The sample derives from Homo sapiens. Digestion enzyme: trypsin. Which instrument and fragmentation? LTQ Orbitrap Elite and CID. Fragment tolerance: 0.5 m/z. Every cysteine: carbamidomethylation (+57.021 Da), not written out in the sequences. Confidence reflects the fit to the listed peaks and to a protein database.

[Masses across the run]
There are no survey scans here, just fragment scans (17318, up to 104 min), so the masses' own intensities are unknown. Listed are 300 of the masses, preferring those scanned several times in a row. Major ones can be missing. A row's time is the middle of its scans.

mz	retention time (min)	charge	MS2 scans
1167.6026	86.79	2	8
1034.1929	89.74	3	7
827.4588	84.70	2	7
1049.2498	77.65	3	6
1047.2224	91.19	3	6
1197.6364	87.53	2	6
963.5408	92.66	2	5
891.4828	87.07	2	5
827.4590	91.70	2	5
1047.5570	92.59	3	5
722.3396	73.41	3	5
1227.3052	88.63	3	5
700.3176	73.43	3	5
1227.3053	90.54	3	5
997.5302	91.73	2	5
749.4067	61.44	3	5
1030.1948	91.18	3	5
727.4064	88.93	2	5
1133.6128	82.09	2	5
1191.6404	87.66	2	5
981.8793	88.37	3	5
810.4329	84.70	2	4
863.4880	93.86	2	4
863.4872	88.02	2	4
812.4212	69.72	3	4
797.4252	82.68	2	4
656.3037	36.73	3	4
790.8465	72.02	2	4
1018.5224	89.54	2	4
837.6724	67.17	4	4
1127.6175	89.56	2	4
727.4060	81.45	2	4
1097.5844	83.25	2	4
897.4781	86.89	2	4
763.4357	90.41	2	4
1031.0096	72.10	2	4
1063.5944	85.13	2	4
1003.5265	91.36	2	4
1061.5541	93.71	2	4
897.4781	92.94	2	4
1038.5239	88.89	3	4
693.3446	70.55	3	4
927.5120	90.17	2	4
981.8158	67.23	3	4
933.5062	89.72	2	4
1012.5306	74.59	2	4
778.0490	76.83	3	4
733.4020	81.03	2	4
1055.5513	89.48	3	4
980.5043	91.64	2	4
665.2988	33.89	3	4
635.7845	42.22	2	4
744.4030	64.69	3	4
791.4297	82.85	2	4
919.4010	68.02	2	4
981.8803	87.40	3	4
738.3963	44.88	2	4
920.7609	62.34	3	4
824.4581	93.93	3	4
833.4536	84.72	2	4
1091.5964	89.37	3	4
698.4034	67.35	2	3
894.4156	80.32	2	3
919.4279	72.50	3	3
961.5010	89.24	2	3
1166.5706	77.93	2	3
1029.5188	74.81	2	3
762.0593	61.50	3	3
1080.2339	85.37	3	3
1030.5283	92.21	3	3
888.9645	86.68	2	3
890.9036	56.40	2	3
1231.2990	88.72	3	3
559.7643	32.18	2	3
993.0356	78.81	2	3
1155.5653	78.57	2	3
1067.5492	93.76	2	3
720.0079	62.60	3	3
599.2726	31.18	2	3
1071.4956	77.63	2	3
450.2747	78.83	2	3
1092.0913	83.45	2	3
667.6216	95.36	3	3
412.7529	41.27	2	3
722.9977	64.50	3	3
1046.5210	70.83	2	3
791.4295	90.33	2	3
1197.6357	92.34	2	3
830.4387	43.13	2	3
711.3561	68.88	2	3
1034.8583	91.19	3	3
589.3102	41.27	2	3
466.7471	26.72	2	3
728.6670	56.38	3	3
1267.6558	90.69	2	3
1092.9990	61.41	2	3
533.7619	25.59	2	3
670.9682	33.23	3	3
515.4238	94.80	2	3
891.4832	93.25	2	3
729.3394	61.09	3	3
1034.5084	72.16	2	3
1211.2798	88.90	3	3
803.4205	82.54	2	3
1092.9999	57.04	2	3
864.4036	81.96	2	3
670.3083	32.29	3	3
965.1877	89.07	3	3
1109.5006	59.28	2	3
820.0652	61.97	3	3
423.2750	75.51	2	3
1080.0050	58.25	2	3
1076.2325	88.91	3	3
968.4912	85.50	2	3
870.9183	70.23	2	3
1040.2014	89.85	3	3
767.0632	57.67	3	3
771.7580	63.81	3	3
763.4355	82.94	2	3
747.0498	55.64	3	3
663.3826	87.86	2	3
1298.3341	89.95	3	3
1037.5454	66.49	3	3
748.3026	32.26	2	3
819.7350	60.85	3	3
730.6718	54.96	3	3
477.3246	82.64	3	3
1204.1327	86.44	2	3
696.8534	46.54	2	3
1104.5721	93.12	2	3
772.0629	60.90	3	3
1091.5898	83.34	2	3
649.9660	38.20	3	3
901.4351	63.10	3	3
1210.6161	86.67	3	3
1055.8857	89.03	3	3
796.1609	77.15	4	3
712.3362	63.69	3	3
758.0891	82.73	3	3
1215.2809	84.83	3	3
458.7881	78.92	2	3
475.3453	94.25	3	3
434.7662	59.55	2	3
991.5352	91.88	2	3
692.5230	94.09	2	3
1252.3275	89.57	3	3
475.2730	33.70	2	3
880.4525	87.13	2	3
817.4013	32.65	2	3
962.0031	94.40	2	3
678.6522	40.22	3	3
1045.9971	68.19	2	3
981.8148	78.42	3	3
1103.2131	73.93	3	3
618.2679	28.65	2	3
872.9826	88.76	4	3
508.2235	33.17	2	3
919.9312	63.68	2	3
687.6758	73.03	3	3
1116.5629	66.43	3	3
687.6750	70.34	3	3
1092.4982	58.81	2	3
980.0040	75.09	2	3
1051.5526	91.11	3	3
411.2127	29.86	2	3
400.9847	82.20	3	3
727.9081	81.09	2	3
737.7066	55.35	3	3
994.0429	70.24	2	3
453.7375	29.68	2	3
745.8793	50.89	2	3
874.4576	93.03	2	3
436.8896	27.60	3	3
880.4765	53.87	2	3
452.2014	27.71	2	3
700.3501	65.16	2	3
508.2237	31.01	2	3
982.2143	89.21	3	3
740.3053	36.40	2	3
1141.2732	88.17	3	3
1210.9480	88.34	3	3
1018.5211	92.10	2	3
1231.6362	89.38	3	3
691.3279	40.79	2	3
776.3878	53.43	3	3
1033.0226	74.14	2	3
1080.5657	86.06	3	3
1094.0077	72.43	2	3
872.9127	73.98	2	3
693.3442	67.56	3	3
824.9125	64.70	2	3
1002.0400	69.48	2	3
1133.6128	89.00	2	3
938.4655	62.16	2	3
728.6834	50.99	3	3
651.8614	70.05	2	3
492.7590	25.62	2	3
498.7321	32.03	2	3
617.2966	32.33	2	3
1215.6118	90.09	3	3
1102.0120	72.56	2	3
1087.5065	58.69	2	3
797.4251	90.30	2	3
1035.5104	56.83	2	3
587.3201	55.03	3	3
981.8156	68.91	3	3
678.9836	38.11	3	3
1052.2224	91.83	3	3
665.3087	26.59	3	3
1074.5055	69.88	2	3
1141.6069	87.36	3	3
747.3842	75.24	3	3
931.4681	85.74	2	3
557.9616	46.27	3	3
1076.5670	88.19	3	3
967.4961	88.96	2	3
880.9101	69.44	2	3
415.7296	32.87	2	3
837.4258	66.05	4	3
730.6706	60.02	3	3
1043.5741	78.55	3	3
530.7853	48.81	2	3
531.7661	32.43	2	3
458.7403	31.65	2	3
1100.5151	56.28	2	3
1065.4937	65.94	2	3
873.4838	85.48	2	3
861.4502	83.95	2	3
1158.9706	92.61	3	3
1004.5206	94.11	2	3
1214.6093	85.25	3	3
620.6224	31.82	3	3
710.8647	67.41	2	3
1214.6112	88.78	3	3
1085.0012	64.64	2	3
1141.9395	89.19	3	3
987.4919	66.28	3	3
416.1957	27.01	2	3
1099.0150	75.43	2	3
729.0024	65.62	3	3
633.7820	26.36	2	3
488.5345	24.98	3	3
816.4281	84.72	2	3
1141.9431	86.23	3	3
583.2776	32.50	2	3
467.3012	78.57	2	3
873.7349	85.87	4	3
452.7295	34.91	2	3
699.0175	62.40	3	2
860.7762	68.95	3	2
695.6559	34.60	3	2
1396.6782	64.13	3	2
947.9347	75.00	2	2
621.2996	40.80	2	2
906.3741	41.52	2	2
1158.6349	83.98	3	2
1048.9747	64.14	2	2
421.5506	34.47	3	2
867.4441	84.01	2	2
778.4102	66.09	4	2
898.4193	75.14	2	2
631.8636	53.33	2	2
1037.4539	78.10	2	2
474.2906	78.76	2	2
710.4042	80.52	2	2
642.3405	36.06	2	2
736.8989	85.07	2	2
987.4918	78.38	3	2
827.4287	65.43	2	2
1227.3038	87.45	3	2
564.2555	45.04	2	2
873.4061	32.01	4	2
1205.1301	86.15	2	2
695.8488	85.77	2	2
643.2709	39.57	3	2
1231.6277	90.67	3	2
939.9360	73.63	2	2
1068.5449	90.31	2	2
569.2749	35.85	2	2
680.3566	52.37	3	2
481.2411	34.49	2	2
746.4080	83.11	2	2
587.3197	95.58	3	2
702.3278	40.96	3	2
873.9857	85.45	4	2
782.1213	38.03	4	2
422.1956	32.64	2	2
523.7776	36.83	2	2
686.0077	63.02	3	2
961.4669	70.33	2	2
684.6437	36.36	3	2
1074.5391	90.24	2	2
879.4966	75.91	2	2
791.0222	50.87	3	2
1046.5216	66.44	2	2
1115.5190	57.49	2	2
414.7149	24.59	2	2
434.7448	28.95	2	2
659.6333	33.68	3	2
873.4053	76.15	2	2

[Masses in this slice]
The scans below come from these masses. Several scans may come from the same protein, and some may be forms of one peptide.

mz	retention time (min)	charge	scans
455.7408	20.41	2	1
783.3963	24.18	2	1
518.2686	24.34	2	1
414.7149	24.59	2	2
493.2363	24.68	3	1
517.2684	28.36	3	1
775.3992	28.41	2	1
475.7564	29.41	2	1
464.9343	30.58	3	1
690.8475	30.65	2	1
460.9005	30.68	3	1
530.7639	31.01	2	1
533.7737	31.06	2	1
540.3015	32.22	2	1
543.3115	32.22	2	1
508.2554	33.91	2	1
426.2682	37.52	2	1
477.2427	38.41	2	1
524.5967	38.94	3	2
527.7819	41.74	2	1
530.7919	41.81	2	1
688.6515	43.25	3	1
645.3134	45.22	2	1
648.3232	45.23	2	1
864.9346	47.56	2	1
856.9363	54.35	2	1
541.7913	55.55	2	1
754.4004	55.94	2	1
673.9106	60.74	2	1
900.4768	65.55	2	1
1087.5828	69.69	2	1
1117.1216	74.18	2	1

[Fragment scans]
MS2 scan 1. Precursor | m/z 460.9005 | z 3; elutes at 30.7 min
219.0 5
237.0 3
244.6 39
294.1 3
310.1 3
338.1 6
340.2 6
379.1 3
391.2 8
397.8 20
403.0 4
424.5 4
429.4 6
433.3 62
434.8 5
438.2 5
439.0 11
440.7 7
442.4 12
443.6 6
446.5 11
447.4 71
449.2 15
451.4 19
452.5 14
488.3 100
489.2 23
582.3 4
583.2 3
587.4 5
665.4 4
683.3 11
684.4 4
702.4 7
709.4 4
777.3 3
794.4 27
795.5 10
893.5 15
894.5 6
Assignment: HIQK(carb)EDVPSER (highly likely, 85%)
Identified fragments:
219.0 5 n/a
237.0 3 n/a
244.6 39 y4^2
294.1 3 y5^2
310.1 3 n/a
338.1 6 n/a
340.2 6 b5^2
379.1 3 b3
391.2 8 y3
397.8 20 b6^2
403.0 4 n/a
424.5 4 n/a
429.4 6 n/a
433.3 62 n/a
434.8 5 n/a
438.2 5 b7-18^2
439.0 11 n/a
440.7 7 n/a
442.4 12 n/a
443.6 6 n/a
446.5 11 n/a
447.4 71 b7^2
449.2 15 n/a
451.4 19 n/a
452.5 14 n/a
488.3 100 y4
489.2 23 y4+i
582.3 4 n/a
583.2 3 n/a
587.4 5 y5
665.4 4 n/a
683.3 11 n/a
684.4 4 n/a
702.4 7 y6
709.4 4 n/a
777.3 3 b6-17
794.4 27 b6
795.5 10 b6+i
893.5 15 b7
894.5 6 b7+i

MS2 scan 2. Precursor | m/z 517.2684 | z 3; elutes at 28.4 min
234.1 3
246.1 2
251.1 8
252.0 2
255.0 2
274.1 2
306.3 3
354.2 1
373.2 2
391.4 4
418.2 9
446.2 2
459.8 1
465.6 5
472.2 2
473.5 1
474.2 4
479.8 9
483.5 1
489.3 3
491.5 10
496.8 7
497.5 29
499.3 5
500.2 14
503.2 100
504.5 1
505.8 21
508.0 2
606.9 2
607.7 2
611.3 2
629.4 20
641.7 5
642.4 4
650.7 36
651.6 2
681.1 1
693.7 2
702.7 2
Assignment: LHSMK(carb)EGIHAQQK (more likely than not, 80%)
Identified fragments:
234.1 3 n/a
246.1 2 n/a
251.1 8 b2
252.0 2 n/a
255.0 2 n/a
274.1 2 n/a
306.3 3 y5^2
354.2 1 n/a
373.2 2 n/a
391.4 4 y7^2
418.2 9 n/a
446.2 2 n/a
459.8 1 n/a
465.6 5 n/a
472.2 2 n/a
473.5 1 n/a
474.2 4 y4
479.8 9 y12^3
483.5 1 n/a
489.3 3 n/a
491.5 10 n/a
496.8 7 n/a
497.5 29 n/a
499.3 5 n/a
500.2 14 n/a
503.2 100 n/a
504.5 1 n/a
505.8 21 n/a
508.0 2 n/a
606.9 2 n/a
607.7 2 n/a
611.3 2 y5
629.4 20 b11-18^2
641.7 5 n/a
642.4 4 n/a
650.7 36 y11^2
651.6 2 n/a
681.1 1 n/a
693.7 2 n/a
702.7 2 n/a

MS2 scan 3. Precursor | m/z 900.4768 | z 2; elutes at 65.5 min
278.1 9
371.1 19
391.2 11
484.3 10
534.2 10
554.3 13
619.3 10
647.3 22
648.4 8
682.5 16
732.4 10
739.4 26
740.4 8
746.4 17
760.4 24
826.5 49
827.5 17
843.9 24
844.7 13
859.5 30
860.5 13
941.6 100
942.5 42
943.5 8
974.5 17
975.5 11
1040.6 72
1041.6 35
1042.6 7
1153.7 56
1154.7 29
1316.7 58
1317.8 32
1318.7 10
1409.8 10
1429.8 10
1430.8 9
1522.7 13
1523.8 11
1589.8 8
Assignment: LPCIYLVDSGGAYLPR(+6) (almost certain, 99%)
Identified fragments:
278.1 9 n/a
371.1 19 b3
391.2 11 y3
484.3 10 b4
534.2 10 n/a
554.3 13 y4
619.3 10 a5
647.3 22 b5
648.4 8 b5+i
682.5 16 y6
732.4 10 a6
739.4 26 y7
740.4 8 y7+i
746.4 17 n/a
760.4 24 b6
826.5 49 y8
827.5 17 y8+i
843.9 24 y15^2
844.7 13 n/a
859.5 30 b7
860.5 13 b7+i
941.6 100 y9
942.5 42 y9+i
943.5 8 n/a
974.5 17 b8
975.5 11 b8+i
1040.6 72 y10
1041.6 35 y10+i
1042.6 7 n/a
1153.7 56 y11
1154.7 29 y11+i
1316.7 58 y12
1317.8 32 y12+i
1318.7 10 n/a
1409.8 10 b13
1429.8 10 y13
1430.8 9 y13+i
1522.7 13 b14
1523.8 11 b14+i
1589.8 8 y14

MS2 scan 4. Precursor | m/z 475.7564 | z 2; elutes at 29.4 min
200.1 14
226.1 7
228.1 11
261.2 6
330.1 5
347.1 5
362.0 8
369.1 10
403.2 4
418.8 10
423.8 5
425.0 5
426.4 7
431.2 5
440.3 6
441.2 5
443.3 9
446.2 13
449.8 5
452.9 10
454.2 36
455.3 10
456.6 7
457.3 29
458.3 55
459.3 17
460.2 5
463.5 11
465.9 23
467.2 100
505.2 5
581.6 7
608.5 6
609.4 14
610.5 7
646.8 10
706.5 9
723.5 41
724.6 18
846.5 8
Assignment: NLNYQK(carb)K (more likely than not, 75%) / NLNYQKK(carb) (less likely, 10%)
The site of the modification is ambiguous.
Identified fragments (best match):
200.1 14 a2
226.1 7 n/a
228.1 11 b2
261.2 6 n/a
330.1 5 n/a
347.1 5 n/a
362.0 8 y5^2
369.1 10 n/a
403.2 4 n/a
418.8 10 y6^2
423.8 5 n/a
425.0 5 n/a
426.4 7 n/a
431.2 5 n/a
440.3 6 n/a
441.2 5 n/a
443.3 9 n/a
446.2 13 y3
449.8 5 n/a
452.9 10 n/a
454.2 36 n/a
455.3 10 n/a
456.6 7 n/a
457.3 29 n/a
458.3 55 n/a
459.3 17 n/a
460.2 5 n/a
463.5 11 n/a
465.9 23 n/a
467.2 100 parent-18^2
505.2 5 b4
581.6 7 n/a
608.5 6 n/a
609.4 14 y4
610.5 7 y4+i
646.8 10 n/a
706.5 9 n/a
723.5 41 y5
724.6 18 y5+i
846.5 8 n/a

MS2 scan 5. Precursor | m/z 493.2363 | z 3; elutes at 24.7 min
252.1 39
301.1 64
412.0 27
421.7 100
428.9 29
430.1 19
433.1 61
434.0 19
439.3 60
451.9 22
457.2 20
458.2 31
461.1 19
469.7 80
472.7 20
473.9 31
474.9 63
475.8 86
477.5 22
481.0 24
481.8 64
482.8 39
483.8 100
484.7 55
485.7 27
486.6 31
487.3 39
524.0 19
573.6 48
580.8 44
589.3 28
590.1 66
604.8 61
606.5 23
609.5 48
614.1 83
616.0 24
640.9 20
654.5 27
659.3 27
Assignment: no confident match

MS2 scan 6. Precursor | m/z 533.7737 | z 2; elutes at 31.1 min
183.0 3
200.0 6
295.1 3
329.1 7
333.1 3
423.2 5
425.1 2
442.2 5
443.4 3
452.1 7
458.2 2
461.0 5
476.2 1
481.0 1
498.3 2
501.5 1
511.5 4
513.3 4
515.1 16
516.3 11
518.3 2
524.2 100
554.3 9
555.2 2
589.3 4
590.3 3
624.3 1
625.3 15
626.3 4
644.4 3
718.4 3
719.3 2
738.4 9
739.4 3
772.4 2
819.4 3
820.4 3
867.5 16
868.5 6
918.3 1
Assignment: AQEIAMQNR(+6) (almost certain, 99%)
Identified fragments:
183.0 3 b2-17
200.0 6 b2
295.1 3 y2
329.1 7 b3
333.1 3 n/a
423.2 5 y3
425.1 2 b4-17
442.2 5 b4
443.4 3 n/a
452.1 7 n/a
458.2 2 n/a
461.0 5 n/a
476.2 1 n/a
481.0 1 n/a
498.3 2 n/a
501.5 1 n/a
511.5 4 n/a
513.3 4 b5
515.1 16 n/a
516.3 11 n/a
518.3 2 n/a
524.2 100 n/a
554.3 9 y4
555.2 2 y4+i
589.3 4 n/a
590.3 3 n/a
624.3 1 n/a
625.3 15 y5
626.3 4 n/a
644.4 3 b6
718.4 3 n/a
719.3 2 n/a
738.4 9 y6
739.4 3 y6+i
772.4 2 b7
819.4 3 n/a
820.4 3 n/a
867.5 16 y7
868.5 6 n/a
918.3 1 n/a

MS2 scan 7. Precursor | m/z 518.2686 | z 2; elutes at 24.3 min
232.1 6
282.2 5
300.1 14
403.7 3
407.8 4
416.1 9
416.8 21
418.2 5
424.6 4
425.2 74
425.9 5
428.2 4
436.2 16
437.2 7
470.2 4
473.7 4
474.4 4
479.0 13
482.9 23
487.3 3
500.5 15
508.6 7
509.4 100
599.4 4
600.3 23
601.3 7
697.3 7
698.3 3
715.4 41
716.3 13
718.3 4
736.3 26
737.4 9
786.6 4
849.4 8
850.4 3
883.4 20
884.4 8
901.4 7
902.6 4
Assignment: ADK(+6)DYHFK(+6) (almost certain, 99%)
Identified fragments:
232.1 6 n/a
282.2 5 y2-18
300.1 14 y2
403.7 3 n/a
407.8 4 n/a
416.1 9 n/a
416.8 21 n/a
418.2 5 b4-18
424.6 4 n/a
425.2 74 y6^2
425.9 5 n/a
428.2 4 n/a
436.2 16 b4
437.2 7 y3
470.2 4 n/a
473.7 4 n/a
474.4 4 n/a
479.0 13 n/a
482.9 23 y7^2
487.3 3 n/a
500.5 15 n/a
508.6 7 n/a
509.4 100 parent-18^2
599.4 4 b5
600.3 23 y4
601.3 7 y4+i
697.3 7 y5-18
698.3 3 n/a
715.4 41 y5
716.3 13 y5+i
718.3 4 b6-18
736.3 26 b6
737.4 9 b6+i
786.6 4 n/a
849.4 8 y6
850.4 3 y6+i
883.4 20 b7
884.4 8 b7+i
901.4 7 n/a
902.6 4 n/a

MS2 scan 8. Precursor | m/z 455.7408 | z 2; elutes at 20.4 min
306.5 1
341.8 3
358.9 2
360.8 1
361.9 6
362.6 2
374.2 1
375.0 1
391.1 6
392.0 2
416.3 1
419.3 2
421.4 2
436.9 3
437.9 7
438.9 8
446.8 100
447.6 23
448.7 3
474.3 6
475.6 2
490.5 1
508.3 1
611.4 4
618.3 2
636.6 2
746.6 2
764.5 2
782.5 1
Assignment: EGIHAQQK (almost certain, 99%)
Identified fragments:
306.5 1 n/a
341.8 3 n/a
358.9 2 n/a
360.8 1 n/a
361.9 6 n/a
362.6 2 n/a
374.2 1 n/a
375.0 1 n/a
391.1 6 n/a
392.0 2 n/a
416.3 1 n/a
419.3 2 b4-18
421.4 2 n/a
436.9 3 n/a
437.9 7 n/a
438.9 8 n/a
446.8 100 parent-18^2
447.6 23 n/a
448.7 3 n/a
474.3 6 y4
475.6 2 n/a
490.5 1 n/a
508.3 1 n/a
611.4 4 y5
618.3 2 n/a
636.6 2 n/a
746.6 2 b7-18
764.5 2 n/a
782.5 1 n/a

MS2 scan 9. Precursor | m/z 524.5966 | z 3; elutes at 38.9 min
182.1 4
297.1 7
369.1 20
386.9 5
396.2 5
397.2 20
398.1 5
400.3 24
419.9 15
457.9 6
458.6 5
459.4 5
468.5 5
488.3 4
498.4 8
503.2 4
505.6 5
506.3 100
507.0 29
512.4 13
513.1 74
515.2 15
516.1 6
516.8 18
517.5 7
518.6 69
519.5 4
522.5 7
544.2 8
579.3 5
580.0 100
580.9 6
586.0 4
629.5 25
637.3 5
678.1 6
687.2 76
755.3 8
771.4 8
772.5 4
Assignment: QADVFPDR(+6)DHFGR(+6) (almost certain, 99%)
Identified fragments:
182.1 4 b2-18
297.1 7 b3-18
369.1 20 n/a
386.9 5 n/a
396.2 5 b4-18
397.2 20 b4-17
398.1 5 b4-17+i
400.3 24 y6^2
419.9 15 y10^3
457.9 6 y7^2
458.6 5 n/a
459.4 5 n/a
468.5 5 b8^2
488.3 4 n/a
498.4 8 n/a
503.2 4 n/a
505.6 5 n/a
506.3 100 y8^2
507.0 29 n/a
512.4 13 n/a
513.1 74 n/a
515.2 15 n/a
516.1 6 n/a
516.8 18 b9-18^2
517.5 7 n/a
518.6 69 parent-18^3
519.5 4 n/a
522.5 7 y4
544.2 8 b5-17
579.3 5 n/a
580.0 100 y9^2
580.9 6 n/a
586.0 4 n/a
629.5 25 y10^2
637.3 5 y5
678.1 6 n/a
687.2 76 y11^2
755.3 8 b7-18
771.4 8 n/a
772.5 4 n/a

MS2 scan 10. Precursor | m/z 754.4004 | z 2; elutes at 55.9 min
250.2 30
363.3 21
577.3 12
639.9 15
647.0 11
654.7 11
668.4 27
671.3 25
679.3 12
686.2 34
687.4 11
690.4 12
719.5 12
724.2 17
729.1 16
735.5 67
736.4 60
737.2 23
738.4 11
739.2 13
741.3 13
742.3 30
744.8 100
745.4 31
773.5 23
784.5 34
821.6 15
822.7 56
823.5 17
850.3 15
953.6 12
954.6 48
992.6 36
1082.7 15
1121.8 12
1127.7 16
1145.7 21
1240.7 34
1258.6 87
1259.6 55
Assignment: DAEAEGLSGTTLLPK(+6) (almost certain, 99%)
Identified fragments:
250.2 30 y2
363.3 21 y3
577.3 12 y5
639.9 15 n/a
647.0 11 n/a
654.7 11 n/a
668.4 27 b7-18
671.3 25 n/a
679.3 12 n/a
686.2 34 b7
687.4 11 b7+i
690.4 12 n/a
719.5 12 n/a
724.2 17 n/a
729.1 16 n/a
735.5 67 y7
736.4 60 n/a
737.2 23 n/a
738.4 11 n/a
739.2 13 n/a
741.3 13 n/a
742.3 30 n/a
744.8 100 n/a
745.4 31 parent-18^2
773.5 23 b8
784.5 34 n/a
821.6 15 n/a
822.7 56 y8
823.5 17 y8+i
850.3 15 n/a
953.6 12 n/a
954.6 48 n/a
992.6 36 y10
1082.7 15 n/a
1121.8 12 y11
1127.7 16 n/a
1145.7 21 b12
1240.7 34 b13-18
1258.6 87 b13
1259.6 55 b13+i

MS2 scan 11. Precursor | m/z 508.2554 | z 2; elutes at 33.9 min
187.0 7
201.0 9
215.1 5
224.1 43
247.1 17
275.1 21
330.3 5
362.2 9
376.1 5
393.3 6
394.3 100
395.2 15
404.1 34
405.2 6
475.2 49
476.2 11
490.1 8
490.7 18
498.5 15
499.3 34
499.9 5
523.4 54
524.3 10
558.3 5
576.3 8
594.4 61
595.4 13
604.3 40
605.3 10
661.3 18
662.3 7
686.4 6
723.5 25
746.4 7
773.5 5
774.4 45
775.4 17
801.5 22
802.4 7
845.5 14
Assignment: EYEAEGIAK(+6) (almost certain, 99%)
Identified fragments:
187.0 7 n/a
201.0 9 n/a
215.1 5 n/a
224.1 43 y2
247.1 17 n/a
275.1 21 b2-18
330.3 5 n/a
362.2 9 y7^2
376.1 5 n/a
393.3 6 n/a
394.3 100 y4
395.2 15 y4+i
404.1 34 b3-18
405.2 6 n/a
475.2 49 b4-18
476.2 11 b4-18+i
490.1 8 n/a
490.7 18 n/a
498.5 15 n/a
499.3 34 parent-18^2
499.9 5 n/a
523.4 54 y5
524.3 10 y5+i
558.3 5 n/a
576.3 8 y6-18
594.4 61 y6
595.4 13 y6+i
604.3 40 b5-18
605.3 10 b5-18+i
661.3 18 b6-18
662.3 7 n/a
686.4 6 n/a
723.5 25 y7
746.4 7 n/a
773.5 5 n/a
774.4 45 b7-18
775.4 17 b7-18+i
801.5 22 n/a
802.4 7 n/a
845.5 14 b8-18

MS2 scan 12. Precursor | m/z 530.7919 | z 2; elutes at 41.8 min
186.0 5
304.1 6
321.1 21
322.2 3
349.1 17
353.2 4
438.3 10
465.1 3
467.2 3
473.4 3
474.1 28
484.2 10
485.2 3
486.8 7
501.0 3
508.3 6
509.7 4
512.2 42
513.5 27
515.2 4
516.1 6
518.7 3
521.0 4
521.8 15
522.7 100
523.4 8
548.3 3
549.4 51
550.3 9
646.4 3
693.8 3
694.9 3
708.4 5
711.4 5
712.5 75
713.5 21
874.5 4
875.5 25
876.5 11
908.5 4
Assignment: GGAYYPVTVK(+6) (almost certain, 99%)
Identified fragments:
186.0 5 b3
304.1 6 n/a
321.1 21 a4
322.2 3 n/a
349.1 17 b4
353.2 4 y3
438.3 10 y7^2
465.1 3 n/a
467.2 3 n/a
473.4 3 n/a
474.1 28 y8^2
484.2 10 a5
485.2 3 n/a
486.8 7 n/a
501.0 3 n/a
508.3 6 n/a
509.7 4 n/a
512.2 42 b5
513.5 27 n/a
515.2 4 n/a
516.1 6 n/a
518.7 3 n/a
521.0 4 n/a
521.8 15 parent-18^2
522.7 100 parent-17^2
523.4 8 n/a
548.3 3 n/a
549.4 51 y5
550.3 9 y5+i
646.4 3 n/a
693.8 3 n/a
694.9 3 n/a
708.4 5 b7
711.4 5 n/a
712.5 75 y6
713.5 21 y6+i
874.5 4 n/a
875.5 25 y7
876.5 11 y7+i
908.5 4 b9

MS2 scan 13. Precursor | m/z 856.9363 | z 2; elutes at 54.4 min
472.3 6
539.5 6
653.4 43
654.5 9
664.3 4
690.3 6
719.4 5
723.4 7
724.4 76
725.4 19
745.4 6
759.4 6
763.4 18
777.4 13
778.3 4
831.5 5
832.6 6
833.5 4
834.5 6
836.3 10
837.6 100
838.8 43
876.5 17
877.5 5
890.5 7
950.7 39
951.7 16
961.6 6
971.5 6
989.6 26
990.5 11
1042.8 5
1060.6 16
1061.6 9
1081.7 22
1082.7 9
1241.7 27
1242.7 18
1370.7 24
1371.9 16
Assignment: VSGVECMIIANDATVK(+6) (almost certain, 99%)
Identified fragments:
472.3 6 b5
539.5 6 y5
653.4 43 y6
654.5 9 y6+i
664.3 4 n/a
690.3 6 n/a
719.4 5 n/a
723.4 7 n/a
724.4 76 y7
725.4 19 y7+i
745.4 6 b7-18
759.4 6 n/a
763.4 18 b7
777.4 13 n/a
778.3 4 n/a
831.5 5 n/a
832.6 6 n/a
833.5 4 n/a
834.5 6 n/a
836.3 10 n/a
837.6 100 y8
838.8 43 n/a
876.5 17 b8
877.5 5 b8+i
890.5 7 n/a
950.7 39 y9
951.7 16 y9+i
961.6 6 a9
971.5 6 b9-18
989.6 26 b9
990.5 11 b9+i
1042.8 5 n/a
1060.6 16 b10
1061.6 9 b10+i
1081.7 22 y10
1082.7 9 y10+i
1241.7 27 y11
1242.7 18 y11+i
1370.7 24 y12
1371.9 16 y12+i

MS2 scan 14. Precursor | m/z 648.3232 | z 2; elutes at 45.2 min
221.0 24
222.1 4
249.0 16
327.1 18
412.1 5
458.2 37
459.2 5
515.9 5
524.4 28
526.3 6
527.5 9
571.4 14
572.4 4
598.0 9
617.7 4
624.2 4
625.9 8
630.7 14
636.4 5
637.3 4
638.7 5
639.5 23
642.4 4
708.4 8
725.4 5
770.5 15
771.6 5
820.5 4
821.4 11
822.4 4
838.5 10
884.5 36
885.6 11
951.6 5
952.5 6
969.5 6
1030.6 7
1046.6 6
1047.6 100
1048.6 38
Assignment: TFYNQAIMSSK(+6) (almost certain, 99%)
Identified fragments:
221.0 24 a2
222.1 4 n/a
249.0 16 b2
327.1 18 y3
412.1 5 b3
458.2 37 y4
459.2 5 y4+i
515.9 5 n/a
524.4 28 y9^2
526.3 6 b4
527.5 9 n/a
571.4 14 y5
572.4 4 y5+i
598.0 9 y10^2
617.7 4 n/a
624.2 4 n/a
625.9 8 n/a
630.7 14 n/a
636.4 5 b5-18
637.3 4 n/a
638.7 5 n/a
639.5 23 parent-18^2
642.4 4 y6
708.4 8 b6-17
725.4 5 b6
770.5 15 y7
771.6 5 y7+i
820.5 4 b7-18
821.4 11 b7-17
822.4 4 b7-17+i
838.5 10 b7
884.5 36 y8
885.6 11 y8+i
951.6 5 b8-18
952.5 6 b8-17
969.5 6 b8
1030.6 7 y9-17
1046.6 6 n/a
1047.6 100 y9
1048.6 38 y9+i

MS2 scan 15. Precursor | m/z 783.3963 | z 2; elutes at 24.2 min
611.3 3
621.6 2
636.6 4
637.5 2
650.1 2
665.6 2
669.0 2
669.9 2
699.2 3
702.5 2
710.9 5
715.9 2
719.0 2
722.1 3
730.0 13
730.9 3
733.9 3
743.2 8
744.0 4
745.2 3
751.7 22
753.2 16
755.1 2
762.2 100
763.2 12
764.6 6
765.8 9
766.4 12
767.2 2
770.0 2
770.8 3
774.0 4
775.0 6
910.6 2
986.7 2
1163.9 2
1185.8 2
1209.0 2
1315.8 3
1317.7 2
Assignment: LHSM(ox)K(carb)EGIHAQQK (less likely, 30%)
Identified fragments:
611.3 3 y5
621.6 2 n/a
636.6 4 n/a
637.5 2 n/a
650.1 2 n/a
665.6 2 n/a
669.0 2 n/a
669.9 2 n/a
699.2 3 n/a
702.5 2 n/a
710.9 5 n/a
715.9 2 n/a
719.0 2 n/a
722.1 3 n/a
730.0 13 n/a
730.9 3 n/a
733.9 3 n/a
743.2 8 n/a
744.0 4 n/a
745.2 3 n/a
751.7 22 n/a
753.2 16 n/a
755.1 2 n/a
762.2 100 n/a
763.2 12 n/a
764.6 6 n/a
765.8 9 n/a
766.4 12 n/a
767.2 2 n/a
770.0 2 n/a
770.8 3 n/a
774.0 4 n/a
775.0 6 n/a
910.6 2 n/a
986.7 2 n/a
1163.9 2 n/a
1185.8 2 n/a
1209.0 2 n/a
1315.8 3 y11
1317.7 2 n/a

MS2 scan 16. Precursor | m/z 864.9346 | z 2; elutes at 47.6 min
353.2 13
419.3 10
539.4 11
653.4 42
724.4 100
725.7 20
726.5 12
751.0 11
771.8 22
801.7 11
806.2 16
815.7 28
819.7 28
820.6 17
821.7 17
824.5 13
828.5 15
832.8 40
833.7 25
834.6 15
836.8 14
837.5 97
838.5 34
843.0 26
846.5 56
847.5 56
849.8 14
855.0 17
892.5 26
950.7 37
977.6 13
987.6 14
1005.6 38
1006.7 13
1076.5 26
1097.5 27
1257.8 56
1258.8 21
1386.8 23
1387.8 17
Compared with scan 13, this peptide measures about 16.00 Da heavier. Recurring here: that scan's y5, y6, y7, y8 and y9. Moved by the same mass: that scan's b8 to 892.5, b9 to 1005.6, b10 to 1076.5, y10 to 1097.5, y11 to 1257.8.
Assignment: VSGVECM(ox)IIANDATVK(+6) (almost certain, 99%)
Identified fragments:
353.2 13 y3
419.3 10 y8^2
539.4 11 y5
653.4 42 y6
724.4 100 y7
725.7 20 n/a
726.5 12 n/a
751.0 11 n/a
771.8 22 y14^2
801.7 11 n/a
806.2 16 n/a
815.7 28 y15^2
819.7 28 n/a
820.6 17 n/a
821.7 17 n/a
824.5 13 n/a
828.5 15 n/a
832.8 40 n/a
833.7 25 n/a
834.6 15 n/a
836.8 14 n/a
837.5 97 y8
838.5 34 y8+i
843.0 26 n/a
846.5 56 n/a
847.5 56 n/a
849.8 14 n/a
855.0 17 n/a
892.5 26 b8
950.7 37 y9
977.6 13 a9
987.6 14 b9-18
1005.6 38 b9
1006.7 13 b9+i
1076.5 26 b10
1097.5 27 y10
1257.8 56 y11
1258.8 21 y11+i
1386.8 23 y12
1387.8 17 y12+i

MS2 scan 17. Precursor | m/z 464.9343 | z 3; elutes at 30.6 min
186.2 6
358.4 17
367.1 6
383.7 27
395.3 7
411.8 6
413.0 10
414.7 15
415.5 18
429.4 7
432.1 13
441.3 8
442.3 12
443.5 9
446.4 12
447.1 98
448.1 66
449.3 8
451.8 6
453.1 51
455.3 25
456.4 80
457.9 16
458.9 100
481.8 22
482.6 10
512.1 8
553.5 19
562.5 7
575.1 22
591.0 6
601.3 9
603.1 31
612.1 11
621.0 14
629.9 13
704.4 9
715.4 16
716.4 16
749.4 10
Assignment: EDSVK(+6)PGAHLTVK(+6) (about even, 45%)
Identified fragments:
186.2 6 n/a
358.4 17 n/a
367.1 6 n/a
383.7 27 y11^3
395.3 7 n/a
411.8 6 n/a
413.0 10 n/a
414.7 15 y8^2
415.5 18 n/a
429.4 7 n/a
432.1 13 n/a
441.3 8 n/a
442.3 12 n/a
443.5 9 n/a
446.4 12 n/a
447.1 98 n/a
448.1 66 n/a
449.3 8 n/a
451.8 6 n/a
453.1 51 n/a
455.3 25 b9-18^2
456.4 80 n/a
457.9 16 n/a
458.9 100 parent-18^3
481.8 22 y9^2
482.6 10 n/a
512.1 8 n/a
553.5 19 n/a
562.5 7 b11-18^2
575.1 22 y11^2
591.0 6 n/a
601.3 9 n/a
603.1 31 y5
612.1 11 n/a
621.0 14 b12^2
629.9 13 n/a
704.4 9 n/a
715.4 16 n/a
716.4 16 n/a
749.4 10 n/a

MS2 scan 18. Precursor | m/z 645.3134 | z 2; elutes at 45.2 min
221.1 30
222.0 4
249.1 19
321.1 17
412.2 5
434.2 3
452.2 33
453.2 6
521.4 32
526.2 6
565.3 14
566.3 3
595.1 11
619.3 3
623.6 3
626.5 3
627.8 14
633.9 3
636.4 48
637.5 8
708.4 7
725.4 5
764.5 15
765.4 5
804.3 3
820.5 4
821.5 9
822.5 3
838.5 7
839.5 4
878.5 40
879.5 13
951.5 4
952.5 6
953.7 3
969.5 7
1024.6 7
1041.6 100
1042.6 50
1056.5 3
Against scan 14, the neutral mass is about 6.02 Da lighter. Shared peaks include scan 14's b2, b3, b4, b6, b7 and b8. Shifted by that mass: that scan's y3 to 321.1, y4 to 452.2, y5 to 565.3, y7 to 764.5, y8 to 878.5.
Assignment: TFYNQAIMSSK (almost certain, 99%)
Identified fragments:
221.1 30 a2
222.0 4 n/a
249.1 19 b2
321.1 17 y3
412.2 5 b3
434.2 3 y4-18
452.2 33 y4
453.2 6 y4+i
521.4 32 y9^2
526.2 6 b4
565.3 14 y5
566.3 3 y5+i
595.1 11 y10^2
619.3 3 y6-17
623.6 3 n/a
626.5 3 n/a
627.8 14 n/a
633.9 3 n/a
636.4 48 n/a
637.5 8 n/a
708.4 7 b6-17
725.4 5 b6
764.5 15 y7
765.4 5 y7+i
804.3 3 n/a
820.5 4 b7-18
821.5 9 b7-17
822.5 3 b7-17+i
838.5 7 b7
839.5 4 b7+i
878.5 40 y8
879.5 13 y8+i
951.5 4 b8-18
952.5 6 b8-17
953.7 3 b8-17+i
969.5 7 b8
1024.6 7 y9-17
1041.6 100 y9
1042.6 50 y9+i
1056.5 3 b9

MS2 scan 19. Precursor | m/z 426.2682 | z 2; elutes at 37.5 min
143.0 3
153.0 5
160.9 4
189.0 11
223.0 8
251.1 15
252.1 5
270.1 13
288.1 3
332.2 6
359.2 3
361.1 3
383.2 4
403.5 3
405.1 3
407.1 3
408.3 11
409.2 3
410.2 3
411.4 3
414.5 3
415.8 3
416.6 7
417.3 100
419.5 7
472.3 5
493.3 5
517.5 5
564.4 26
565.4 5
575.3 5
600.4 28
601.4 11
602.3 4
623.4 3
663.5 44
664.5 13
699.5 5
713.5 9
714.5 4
Assignment: STVAQLVK(+6) (almost certain, 99%)
Identified fragments:
143.0 3 n/a
153.0 5 y1
160.9 4 n/a
189.0 11 b2
223.0 8 n/a
251.1 15 n/a
252.1 5 n/a
270.1 13 b3-18
288.1 3 b3
332.2 6 n/a
359.2 3 b4
361.1 3 n/a
383.2 4 n/a
403.5 3 n/a
405.1 3 n/a
407.1 3 n/a
408.3 11 n/a
409.2 3 n/a
410.2 3 n/a
411.4 3 n/a
414.5 3 n/a
415.8 3 n/a
416.6 7 n/a
417.3 100 parent-18^2
419.5 7 n/a
472.3 5 n/a
493.3 5 y4
517.5 5 n/a
564.4 26 y5
565.4 5 y5+i
575.3 5 n/a
600.4 28 b6
601.4 11 b6+i
602.3 4 n/a
623.4 3 n/a
663.5 44 y6
664.5 13 y6+i
699.5 5 b7
713.5 9 n/a
714.5 4 n/a

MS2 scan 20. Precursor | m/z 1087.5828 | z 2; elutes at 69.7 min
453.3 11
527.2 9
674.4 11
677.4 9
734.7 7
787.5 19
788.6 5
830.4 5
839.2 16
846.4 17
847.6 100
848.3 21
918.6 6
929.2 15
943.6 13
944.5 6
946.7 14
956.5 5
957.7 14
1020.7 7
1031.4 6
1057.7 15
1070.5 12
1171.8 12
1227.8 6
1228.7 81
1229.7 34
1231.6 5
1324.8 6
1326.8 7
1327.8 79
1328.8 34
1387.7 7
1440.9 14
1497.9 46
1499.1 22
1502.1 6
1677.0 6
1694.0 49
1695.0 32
Assignment: IFGYPVGIVGNNGVLFSESAK(+6) (almost certain, 99%)
Identified fragments:
453.3 11 a4
527.2 9 y5
674.4 11 y6
677.4 9 b6
734.7 7 b7
787.5 19 y7
788.6 5 y7+i
830.4 5 b8-17
839.2 16 n/a
846.4 17 n/a
847.6 100 b8
848.3 21 n/a
918.6 6 a9
929.2 15 y18^2
943.6 13 y9
944.5 6 y9+i
946.7 14 b9
956.5 5 n/a
957.7 14 y19^2
1020.7 7 n/a
1031.4 6 y20^2
1057.7 15 y10
1070.5 12 n/a
1171.8 12 y11
1227.8 6 n/a
1228.7 81 y12
1229.7 34 y12+i
1231.6 5 b12
1324.8 6 n/a
1326.8 7 n/a
1327.8 79 y13
1328.8 34 y13+i
1387.7 7 b14
1440.9 14 y14
1497.9 46 y15
1499.1 22 n/a
1502.1 6 n/a
1677.0 6 y17-17
1694.0 49 y17
1695.0 32 y17+i

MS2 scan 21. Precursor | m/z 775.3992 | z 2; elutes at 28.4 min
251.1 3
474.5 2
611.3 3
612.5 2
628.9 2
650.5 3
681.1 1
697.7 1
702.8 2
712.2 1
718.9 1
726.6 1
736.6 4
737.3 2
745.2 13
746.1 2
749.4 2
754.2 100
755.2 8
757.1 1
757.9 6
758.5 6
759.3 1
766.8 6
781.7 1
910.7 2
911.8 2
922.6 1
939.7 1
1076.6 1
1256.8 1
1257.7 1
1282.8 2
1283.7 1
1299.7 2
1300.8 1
Assignment: LHSMK(carb)EGIHAQQK (less likely, 35%)
Identified fragments:
251.1 3 b2
474.5 2 n/a
611.3 3 y5
612.5 2 n/a
628.9 2 n/a
650.5 3 y11^2
681.1 1 n/a
697.7 1 n/a
702.8 2 n/a
712.2 1 n/a
718.9 1 n/a
726.6 1 n/a
736.6 4 n/a
737.3 2 n/a
745.2 13 n/a
746.1 2 n/a
749.4 2 n/a
754.2 100 n/a
755.2 8 n/a
757.1 1 n/a
757.9 6 n/a
758.5 6 n/a
759.3 1 n/a
766.8 6 n/a
781.7 1 n/a
910.7 2 y8
911.8 2 y8+i
922.6 1 n/a
939.7 1 n/a
1076.6 1 n/a
1256.8 1 n/a
1257.7 1 n/a
1282.8 2 n/a
1283.7 1 n/a
1299.7 2 y11
1300.8 1 y11+i

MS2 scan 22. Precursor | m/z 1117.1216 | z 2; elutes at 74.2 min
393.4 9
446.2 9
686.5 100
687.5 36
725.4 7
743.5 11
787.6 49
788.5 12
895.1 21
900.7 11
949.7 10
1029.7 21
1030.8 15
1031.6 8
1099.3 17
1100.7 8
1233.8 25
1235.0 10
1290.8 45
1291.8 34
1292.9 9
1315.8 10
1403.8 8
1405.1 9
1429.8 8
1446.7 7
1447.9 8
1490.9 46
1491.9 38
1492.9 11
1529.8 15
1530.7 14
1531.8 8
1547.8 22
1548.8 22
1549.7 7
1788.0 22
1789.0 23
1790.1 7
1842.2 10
Assignment: MSVQPTVSLGGFEITPPVVLR(+6) (almost certain, 99%)
Identified fragments:
393.4 9 y3
446.2 9 b4
686.5 100 y6
687.5 36 y6+i
725.4 7 b7-18
743.5 11 b7
787.6 49 y7
788.5 12 y7+i
895.1 21 n/a
900.7 11 y8
949.7 10 y18-18^2
1029.7 21 y9
1030.8 15 y9+i
1031.6 8 n/a
1099.3 17 n/a
1100.7 8 n/a
1233.8 25 y11
1235.0 10 y11+i
1290.8 45 y12
1291.8 34 y12+i
1292.9 9 n/a
1315.8 10 b13-18
1403.8 8 y13
1405.1 9 n/a
1429.8 8 b14-17
1446.7 7 b14
1447.9 8 n/a
1490.9 46 y14
1491.9 38 y14+i
1492.9 11 n/a
1529.8 15 b15-18
1530.7 14 b15-18+i
1531.8 8 n/a
1547.8 22 b15
1548.8 22 b15+i
1549.7 7 n/a
1788.0 22 y17
1789.0 23 y17+i
1790.1 7 n/a
1842.2 10 n/a

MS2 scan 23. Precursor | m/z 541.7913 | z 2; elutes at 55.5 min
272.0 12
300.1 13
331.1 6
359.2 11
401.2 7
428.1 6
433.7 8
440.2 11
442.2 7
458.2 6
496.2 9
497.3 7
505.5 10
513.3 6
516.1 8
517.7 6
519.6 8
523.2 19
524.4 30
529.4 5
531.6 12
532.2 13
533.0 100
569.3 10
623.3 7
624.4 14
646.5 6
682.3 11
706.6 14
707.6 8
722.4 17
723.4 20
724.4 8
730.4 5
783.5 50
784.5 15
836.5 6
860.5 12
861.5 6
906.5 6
Assignment: WLTLEVCR(+6) (almost certain, 98%)
Identified fragments:
272.0 12 n/a
300.1 13 b2
331.1 6 n/a
359.2 11 n/a
401.2 7 b3
428.1 6 n/a
433.7 8 n/a
440.2 11 y3
442.2 7 n/a
458.2 6 n/a
496.2 9 b4-18
497.3 7 n/a
505.5 10 n/a
513.3 6 n/a
516.1 8 n/a
517.7 6 n/a
519.6 8 n/a
523.2 19 n/a
524.4 30 n/a
529.4 5 n/a
531.6 12 n/a
532.2 13 n/a
533.0 100 parent-18^2
569.3 10 y4
623.3 7 n/a
624.4 14 n/a
646.5 6 n/a
682.3 11 y5
706.6 14 n/a
707.6 8 n/a
722.4 17 n/a
723.4 20 n/a
724.4 8 n/a
730.4 5 n/a
783.5 50 y6
784.5 15 y6+i
836.5 6 n/a
860.5 12 n/a
861.5 6 n/a
906.5 6 n/a

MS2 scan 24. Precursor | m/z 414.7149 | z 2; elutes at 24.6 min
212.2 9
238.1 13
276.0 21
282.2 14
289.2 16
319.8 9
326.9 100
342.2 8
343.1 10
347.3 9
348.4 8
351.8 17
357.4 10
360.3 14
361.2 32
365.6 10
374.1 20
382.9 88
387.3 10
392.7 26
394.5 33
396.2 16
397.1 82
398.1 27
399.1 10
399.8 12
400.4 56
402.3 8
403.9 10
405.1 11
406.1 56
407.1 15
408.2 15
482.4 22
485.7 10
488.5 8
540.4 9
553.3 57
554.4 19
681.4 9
Assignment: M(ox)QASIEK(+6) (almost certain, 98%)
Identified fragments:
212.2 9 n/a
238.1 13 n/a
276.0 21 b2
282.2 14 y2
289.2 16 n/a
319.8 9 n/a
326.9 100 n/a
342.2 8 n/a
343.1 10 n/a
347.3 9 b3
348.4 8 n/a
351.8 17 n/a
357.4 10 n/a
360.3 14 n/a
361.2 32 n/a
365.6 10 n/a
374.1 20 n/a
382.9 88 n/a
387.3 10 n/a
392.7 26 n/a
394.5 33 n/a
396.2 16 n/a
397.1 82 n/a
398.1 27 n/a
399.1 10 n/a
399.8 12 n/a
400.4 56 n/a
402.3 8 n/a
403.9 10 n/a
405.1 11 n/a
406.1 56 parent-18^2
407.1 15 n/a
408.2 15 n/a
482.4 22 y4
485.7 10 n/a
488.5 8 n/a
540.4 9 n/a
553.3 57 y5
554.4 19 y5+i
681.4 9 y6

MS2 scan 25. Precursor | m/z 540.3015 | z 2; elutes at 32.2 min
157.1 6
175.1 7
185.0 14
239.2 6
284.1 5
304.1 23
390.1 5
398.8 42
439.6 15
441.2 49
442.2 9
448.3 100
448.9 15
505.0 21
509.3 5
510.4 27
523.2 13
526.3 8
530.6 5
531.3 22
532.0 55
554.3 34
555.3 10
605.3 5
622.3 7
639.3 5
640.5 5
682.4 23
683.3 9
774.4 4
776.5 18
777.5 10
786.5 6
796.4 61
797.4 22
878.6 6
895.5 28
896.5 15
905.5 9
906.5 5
Assignment: ALVNQLHER (almost certain, 99%)
Identified fragments:
157.1 6 n/a
175.1 7 y1
185.0 14 b2
239.2 6 n/a
284.1 5 b3
304.1 23 y2
390.1 5 n/a
398.8 42 y6^2
439.6 15 n/a
441.2 49 y3
442.2 9 y3+i
448.3 100 y7^2
448.9 15 n/a
505.0 21 y8^2
509.3 5 b5-17
510.4 27 n/a
523.2 13 n/a
526.3 8 b5
530.6 5 n/a
531.3 22 parent-18^2
532.0 55 n/a
554.3 34 y4
555.3 10 y4+i
605.3 5 n/a
622.3 7 b6-17
639.3 5 b6
640.5 5 n/a
682.4 23 y5
683.3 9 y5+i
774.4 4 n/a
776.5 18 b7
777.5 10 b7+i
786.5 6 n/a
796.4 61 y6
797.4 22 y6+i
878.6 6 y7-17
895.5 28 y7
896.5 15 y7+i
905.5 9 b8
906.5 5 b8+i

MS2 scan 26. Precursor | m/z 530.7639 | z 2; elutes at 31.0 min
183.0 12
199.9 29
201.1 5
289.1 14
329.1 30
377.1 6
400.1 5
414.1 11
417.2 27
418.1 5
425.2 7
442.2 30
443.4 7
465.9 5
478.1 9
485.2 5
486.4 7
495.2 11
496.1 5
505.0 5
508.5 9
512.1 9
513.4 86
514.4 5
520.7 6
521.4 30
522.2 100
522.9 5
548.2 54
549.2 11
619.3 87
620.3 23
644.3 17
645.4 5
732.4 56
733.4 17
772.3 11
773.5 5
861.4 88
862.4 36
Compared with scan 6, this peptide measures about 6.02 Da lighter. Shared peaks include scan 6's b2, b3, b4, b5, b6 and b7. Moved by the same mass: scan 6's y2 to 289.1, y3 to 417.2, y4 to 548.2, y5 to 619.3, y6 to 732.4.
Assignment: AQEIAMQNR (almost certain, 99%)
Identified fragments:
183.0 12 b2-17
199.9 29 b2
201.1 5 n/a
289.1 14 y2
329.1 30 b3
377.1 6 n/a
400.1 5 y3-17
414.1 11 n/a
417.2 27 y3
418.1 5 y3+i
425.2 7 b4-17
442.2 30 b4
443.4 7 b4+i
465.9 5 n/a
478.1 9 n/a
485.2 5 a5
486.4 7 y8-18^2
495.2 11 b5-18 or y8^2
496.1 5 n/a
505.0 5 n/a
508.5 9 n/a
512.1 9 n/a
513.4 86 b5
514.4 5 b5+i
520.7 6 n/a
521.4 30 n/a
522.2 100 parent-18^2
522.9 5 n/a
548.2 54 y4
549.2 11 y4+i
619.3 87 y5
620.3 23 y5+i
644.3 17 b6
645.4 5 b6+i
732.4 56 y6
733.4 17 y6+i
772.3 11 b7
773.5 5 n/a
861.4 88 y7
862.4 36 y7+i

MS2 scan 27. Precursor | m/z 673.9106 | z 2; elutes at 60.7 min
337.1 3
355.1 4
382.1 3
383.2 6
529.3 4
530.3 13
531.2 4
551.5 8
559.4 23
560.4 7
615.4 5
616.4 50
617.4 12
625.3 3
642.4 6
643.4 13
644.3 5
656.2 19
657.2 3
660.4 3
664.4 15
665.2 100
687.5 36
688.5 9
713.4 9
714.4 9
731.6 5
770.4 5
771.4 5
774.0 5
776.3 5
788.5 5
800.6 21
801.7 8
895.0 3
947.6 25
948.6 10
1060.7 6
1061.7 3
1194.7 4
Assignment: QGTIFLAGPPLVK(+6) (almost certain, 99%)
Identified fragments:
337.1 3 n/a
355.1 4 n/a
382.1 3 b4-18
383.2 6 b4-17
529.3 4 b5-18
530.3 13 b5-17
531.2 4 b5-17+i
551.5 8 n/a
559.4 23 y5
560.4 7 y5+i
615.4 5 n/a
616.4 50 y6
617.4 12 y6+i
625.3 3 n/a
642.4 6 b6-18
643.4 13 b6-17
644.3 5 b6-17+i
656.2 19 n/a
657.2 3 n/a
660.4 3 b6
664.4 15 n/a
665.2 100 parent-18^2
687.5 36 y7
688.5 9 y7+i
713.4 9 b7-18
714.4 9 n/a
731.6 5 b7
770.4 5 b8-18
771.4 5 b8-17
774.0 5 n/a
776.3 5 n/a
788.5 5 b8
800.6 21 y8
801.7 8 y8+i
895.0 3 n/a
947.6 25 y9
948.6 10 y9+i
1060.7 6 y10
1061.7 3 y10+i
1194.7 4 b12

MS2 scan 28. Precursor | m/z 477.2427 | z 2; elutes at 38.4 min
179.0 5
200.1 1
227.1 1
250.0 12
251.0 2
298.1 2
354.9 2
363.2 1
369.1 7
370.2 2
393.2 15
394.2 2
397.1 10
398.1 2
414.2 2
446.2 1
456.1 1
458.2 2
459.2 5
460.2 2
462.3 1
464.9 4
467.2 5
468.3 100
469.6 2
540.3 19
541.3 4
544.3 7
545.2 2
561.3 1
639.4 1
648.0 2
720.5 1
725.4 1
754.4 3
Assignment: QADVFPDR(+6) (almost certain, 99%)
Identified fragments:
179.0 5 n/a
200.1 1 n/a
227.1 1 n/a
250.0 12 n/a
251.0 2 n/a
298.1 2 b3-17
354.9 2 n/a
363.2 1 n/a
369.1 7 n/a
370.2 2 n/a
393.2 15 y3
394.2 2 y3+i
397.1 10 b4-17
398.1 2 b4-17+i
414.2 2 n/a
446.2 1 n/a
456.1 1 n/a
458.2 2 n/a
459.2 5 n/a
460.2 2 n/a
462.3 1 n/a
464.9 4 n/a
467.2 5 n/a
468.3 100 parent-18^2
469.6 2 n/a
540.3 19 y4
541.3 4 y4+i
544.3 7 b5-17
545.2 2 b5-17+i
561.3 1 n/a
639.4 1 n/a
648.0 2 n/a
720.5 1 n/a
725.4 1 n/a
754.4 3 y6

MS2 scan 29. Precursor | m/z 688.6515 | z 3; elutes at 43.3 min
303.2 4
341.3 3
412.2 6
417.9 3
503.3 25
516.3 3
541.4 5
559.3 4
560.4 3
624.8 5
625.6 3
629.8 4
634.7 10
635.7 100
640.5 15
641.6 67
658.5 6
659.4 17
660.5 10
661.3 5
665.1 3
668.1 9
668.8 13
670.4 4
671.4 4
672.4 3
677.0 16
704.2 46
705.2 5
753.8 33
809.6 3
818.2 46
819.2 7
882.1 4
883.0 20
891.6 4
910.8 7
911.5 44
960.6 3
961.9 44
Assignment: AATGEEVSAEDLGGADLHCR(+6) (almost certain, 99%)
Identified fragments:
303.2 4 n/a
341.3 3 y2
412.2 6 b5-18
417.9 3 y7^2
503.3 25 n/a
516.3 3 n/a
541.4 5 n/a
559.3 4 b6
560.4 3 n/a
624.8 5 y11^2
625.6 3 n/a
629.8 4 n/a
634.7 10 n/a
635.7 100 n/a
640.5 15 b7-18
641.6 67 y18^3
658.5 6 b7
659.4 17 n/a
660.5 10 n/a
661.3 5 n/a
665.1 3 n/a
668.1 9 n/a
668.8 13 n/a
670.4 4 n/a
671.4 4 n/a
672.4 3 n/a
677.0 16 n/a
704.2 46 y13^2
705.2 5 n/a
753.8 33 y14^2
809.6 3 n/a
818.2 46 y15^2
819.2 7 n/a
882.1 4 n/a
883.0 20 n/a
891.6 4 y8
910.8 7 n/a
911.5 44 n/a
960.6 3 n/a
961.9 44 y18^2

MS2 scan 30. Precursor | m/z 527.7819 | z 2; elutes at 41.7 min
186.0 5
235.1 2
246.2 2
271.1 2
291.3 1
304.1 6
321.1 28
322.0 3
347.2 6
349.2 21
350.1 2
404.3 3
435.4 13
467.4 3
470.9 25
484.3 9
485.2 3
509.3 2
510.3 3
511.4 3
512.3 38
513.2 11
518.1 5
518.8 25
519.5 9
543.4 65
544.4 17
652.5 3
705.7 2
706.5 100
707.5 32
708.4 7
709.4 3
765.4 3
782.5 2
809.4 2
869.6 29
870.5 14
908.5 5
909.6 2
Compared with scan 12, the neutral mass is about 6.02 Da lighter. Recurring here: scan 12's b3, b4, b5, b7 and b9. Shifted by that mass, divided by the ion's charge: scan 12's y3 to 347.2, y5 to 543.4, y6 to 706.5, y7 to 869.6, y7^2 to 435.4.
Assignment: GGAYYPVTVK (almost certain, 99%)
Identified fragments:
186.0 5 b3
235.1 2 n/a
246.2 2 y2
271.1 2 n/a
291.3 1 n/a
304.1 6 n/a
321.1 28 a4
322.0 3 n/a
347.2 6 y3
349.2 21 b4
350.1 2 b4+i
404.3 3 n/a
435.4 13 y7^2
467.4 3 n/a
470.9 25 y8^2
484.3 9 a5
485.2 3 n/a
509.3 2 n/a
510.3 3 n/a
511.4 3 n/a
512.3 38 b5
513.2 11 b5+i
518.1 5 n/a
518.8 25 parent-18^2
519.5 9 n/a
543.4 65 y5
544.4 17 y5+i
652.5 3 n/a
705.7 2 n/a
706.5 100 y6
707.5 32 y6+i
708.4 7 b7
709.4 3 b7+i
765.4 3 n/a
782.5 2 n/a
809.4 2 b8
869.6 29 y7
870.5 14 y7+i
908.5 5 b9
909.6 2 b9+i

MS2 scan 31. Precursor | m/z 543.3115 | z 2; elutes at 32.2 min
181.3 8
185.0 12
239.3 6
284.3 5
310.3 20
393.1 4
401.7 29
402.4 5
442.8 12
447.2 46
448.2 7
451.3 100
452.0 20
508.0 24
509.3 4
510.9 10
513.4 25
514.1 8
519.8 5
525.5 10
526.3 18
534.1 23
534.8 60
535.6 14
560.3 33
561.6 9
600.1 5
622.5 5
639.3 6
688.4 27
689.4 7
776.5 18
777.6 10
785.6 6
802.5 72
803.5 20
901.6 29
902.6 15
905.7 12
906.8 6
Compared with scan 25, the neutral mass is about 6.02 Da heavier. Recurring here: that scan's b2, b3, b5, b6 and b7. Shifted by that mass: scan 25's y1 to 181.3, y2 to 310.3, y3 to 447.2, y4 to 560.3, y5 to 688.4.
Assignment: ALVNQLHER(+6) (almost certain, 99%)
Identified fragments:
181.3 8 y1
185.0 12 b2
239.3 6 n/a
284.3 5 b3
310.3 20 y2
393.1 4 n/a
401.7 29 y6^2
402.4 5 n/a
442.8 12 n/a
447.2 46 y3
448.2 7 y3+i
451.3 100 y7^2
452.0 20 n/a
508.0 24 y8^2
509.3 4 b5-17
510.9 10 n/a
513.4 25 n/a
514.1 8 n/a
519.8 5 n/a
525.5 10 n/a
526.3 18 b5
534.1 23 n/a
534.8 60 n/a
535.6 14 n/a
560.3 33 y4
561.6 9 n/a
600.1 5 n/a
622.5 5 b6-17
639.3 6 b6
688.4 27 y5
689.4 7 y5+i
776.5 18 b7
777.6 10 b7+i
785.6 6 n/a
802.5 72 y6
803.5 20 y6+i
901.6 29 y7
902.6 15 y7+i
905.7 12 n/a
906.8 6 n/a

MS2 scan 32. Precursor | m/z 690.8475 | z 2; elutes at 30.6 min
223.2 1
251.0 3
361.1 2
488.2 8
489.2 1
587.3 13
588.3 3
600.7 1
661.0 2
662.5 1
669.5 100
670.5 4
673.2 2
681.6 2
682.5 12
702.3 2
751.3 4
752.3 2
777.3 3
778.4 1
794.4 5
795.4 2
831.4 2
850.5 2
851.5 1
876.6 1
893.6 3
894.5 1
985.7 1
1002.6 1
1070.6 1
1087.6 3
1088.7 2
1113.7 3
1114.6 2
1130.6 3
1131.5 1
The same neutral mass as scan 1, in a different charge state and at about the same time. Shared peaks include scan 1's b6, b7, y4 and y5.
Assignment: HIQK(carb)EDVPSER (highly likely, 90%)
Identified fragments:
223.2 1 n/a
251.0 3 n/a
361.1 2 b3-18
488.2 8 y4
489.2 1 y4+i
587.3 13 y5
588.3 3 y5+i
600.7 1 n/a
661.0 2 n/a
662.5 1 n/a
669.5 100 n/a
670.5 4 n/a
673.2 2 n/a
681.6 2 n/a
682.5 12 n/a
702.3 2 n/a
751.3 4 n/a
752.3 2 n/a
777.3 3 b6-17
778.4 1 b6-17+i
794.4 5 b6
795.4 2 b6+i
831.4 2 y7
850.5 2 n/a
851.5 1 n/a
876.6 1 n/a
893.6 3 b7
894.5 1 b7+i
985.7 1 n/a
1002.6 1 n/a
1070.6 1 n/a
1087.6 3 n/a
1088.7 2 n/a
1113.7 3 n/a
1114.6 2 n/a
1130.6 3 y9
1131.5 1 y9+i

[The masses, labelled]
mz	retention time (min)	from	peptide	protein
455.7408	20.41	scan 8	EGIHAQQK	CSN1S1 of Bos taurus, a contaminant
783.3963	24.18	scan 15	LHSM(ox)K(carb)EGIHAQQK (only a guess)	CSN1S1 of Bos taurus, a contaminant, if the peptide is right
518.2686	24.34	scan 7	ADK(+6)DYHFK(+6)	NPM1
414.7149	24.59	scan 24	M(ox)QASIEK(+6)	NPM1
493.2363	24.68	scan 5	not assigned	-
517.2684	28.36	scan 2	LHSMK(carb)EGIHAQQK (uncertain)	CSN1S1 of Bos taurus, a contaminant, if the peptide is right
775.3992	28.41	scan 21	LHSMK(carb)EGIHAQQK (only a guess)	CSN1S1 of Bos taurus, a contaminant, if the peptide is right
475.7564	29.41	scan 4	NLNYQK(carb)K (site uncertain)	MCCC2
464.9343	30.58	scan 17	EDSVK(+6)PGAHLTVK(+6) (only a guess)	HNRNPA3, if the peptide is right
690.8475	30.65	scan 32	HIQK(carb)EDVPSER	CSN1S1 of Bos taurus, a contaminant
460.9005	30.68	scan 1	HIQK(carb)EDVPSER	CSN1S1 of Bos taurus, a contaminant
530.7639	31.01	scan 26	AQEIAMQNR	MCCC2
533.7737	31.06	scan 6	AQEIAMQNR(+6)	MCCC2
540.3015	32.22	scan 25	ALVNQLHER	MCCC2
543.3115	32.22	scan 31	ALVNQLHER(+6)	MCCC2
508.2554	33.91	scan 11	EYEAEGIAK(+6)	MCCC2
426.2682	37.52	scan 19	STVAQLVK(+6)	ATP5F1A
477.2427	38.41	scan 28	QADVFPDR(+6)	MCCC2
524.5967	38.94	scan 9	QADVFPDR(+6)DHFGR(+6)	MCCC2
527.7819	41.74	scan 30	GGAYYPVTVK	MCCC2
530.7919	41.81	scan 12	GGAYYPVTVK(+6)	MCCC2
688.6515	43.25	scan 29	AATGEEVSAEDLGGADLHCR(+6)	MCCC2
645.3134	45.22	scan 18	TFYNQAIMSSK	MCCC2
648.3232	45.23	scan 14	TFYNQAIMSSK(+6)	MCCC2
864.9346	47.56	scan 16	VSGVECM(ox)IIANDATVK(+6)	MCCC2
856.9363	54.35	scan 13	VSGVECMIIANDATVK(+6)	MCCC2
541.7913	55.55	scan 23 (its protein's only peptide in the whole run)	WLTLEVCR(+6)	MBNL1 (or a close relative) (rests on one peptide)
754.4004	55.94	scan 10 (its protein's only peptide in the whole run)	DAEAEGLSGTTLLPK(+6)	RABAC1 (rests on one peptide)
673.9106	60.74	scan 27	QGTIFLAGPPLVK(+6)	MCCC2
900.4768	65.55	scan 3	LPCIYLVDSGGAYLPR(+6)	MCCC2
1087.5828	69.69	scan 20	IFGYPVGIVGNNGVLFSESAK(+6)	MCCC2
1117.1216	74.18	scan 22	MSVQPTVSLGGFEITPPVVLR(+6)	NPM1

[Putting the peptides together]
- Scans 1, 8 and 32: 2 peptides of Alpha-S1-casein (CSN1S1, P02662, Bos taurus), a common contaminant. These scans cover residues 95-105 and 140-147 of its 214 residues. Scans 2, 15 and 21 may belong here too.
- Scans 3, 4, 6, 9, 11, 12, 13, 14, 16, 18, 20, 25, 26, 27, 28, 29, 30 and 31: 13 peptides of Methylcrotonoyl-CoA carboxylase beta chain, mitochondrial (MCCC2, Q9HCC0). These scans cover residues 51-59, 126-151, 156-204, 236-268, 293-299, 362-382 and 412-420 of its 563 residues.
- Scans 7, 22 and 24: 3 peptides of Nucleophosmin (NPM1, P06748). These scans cover residues 25-32, 81-101 and 251-257 of its 294 residues.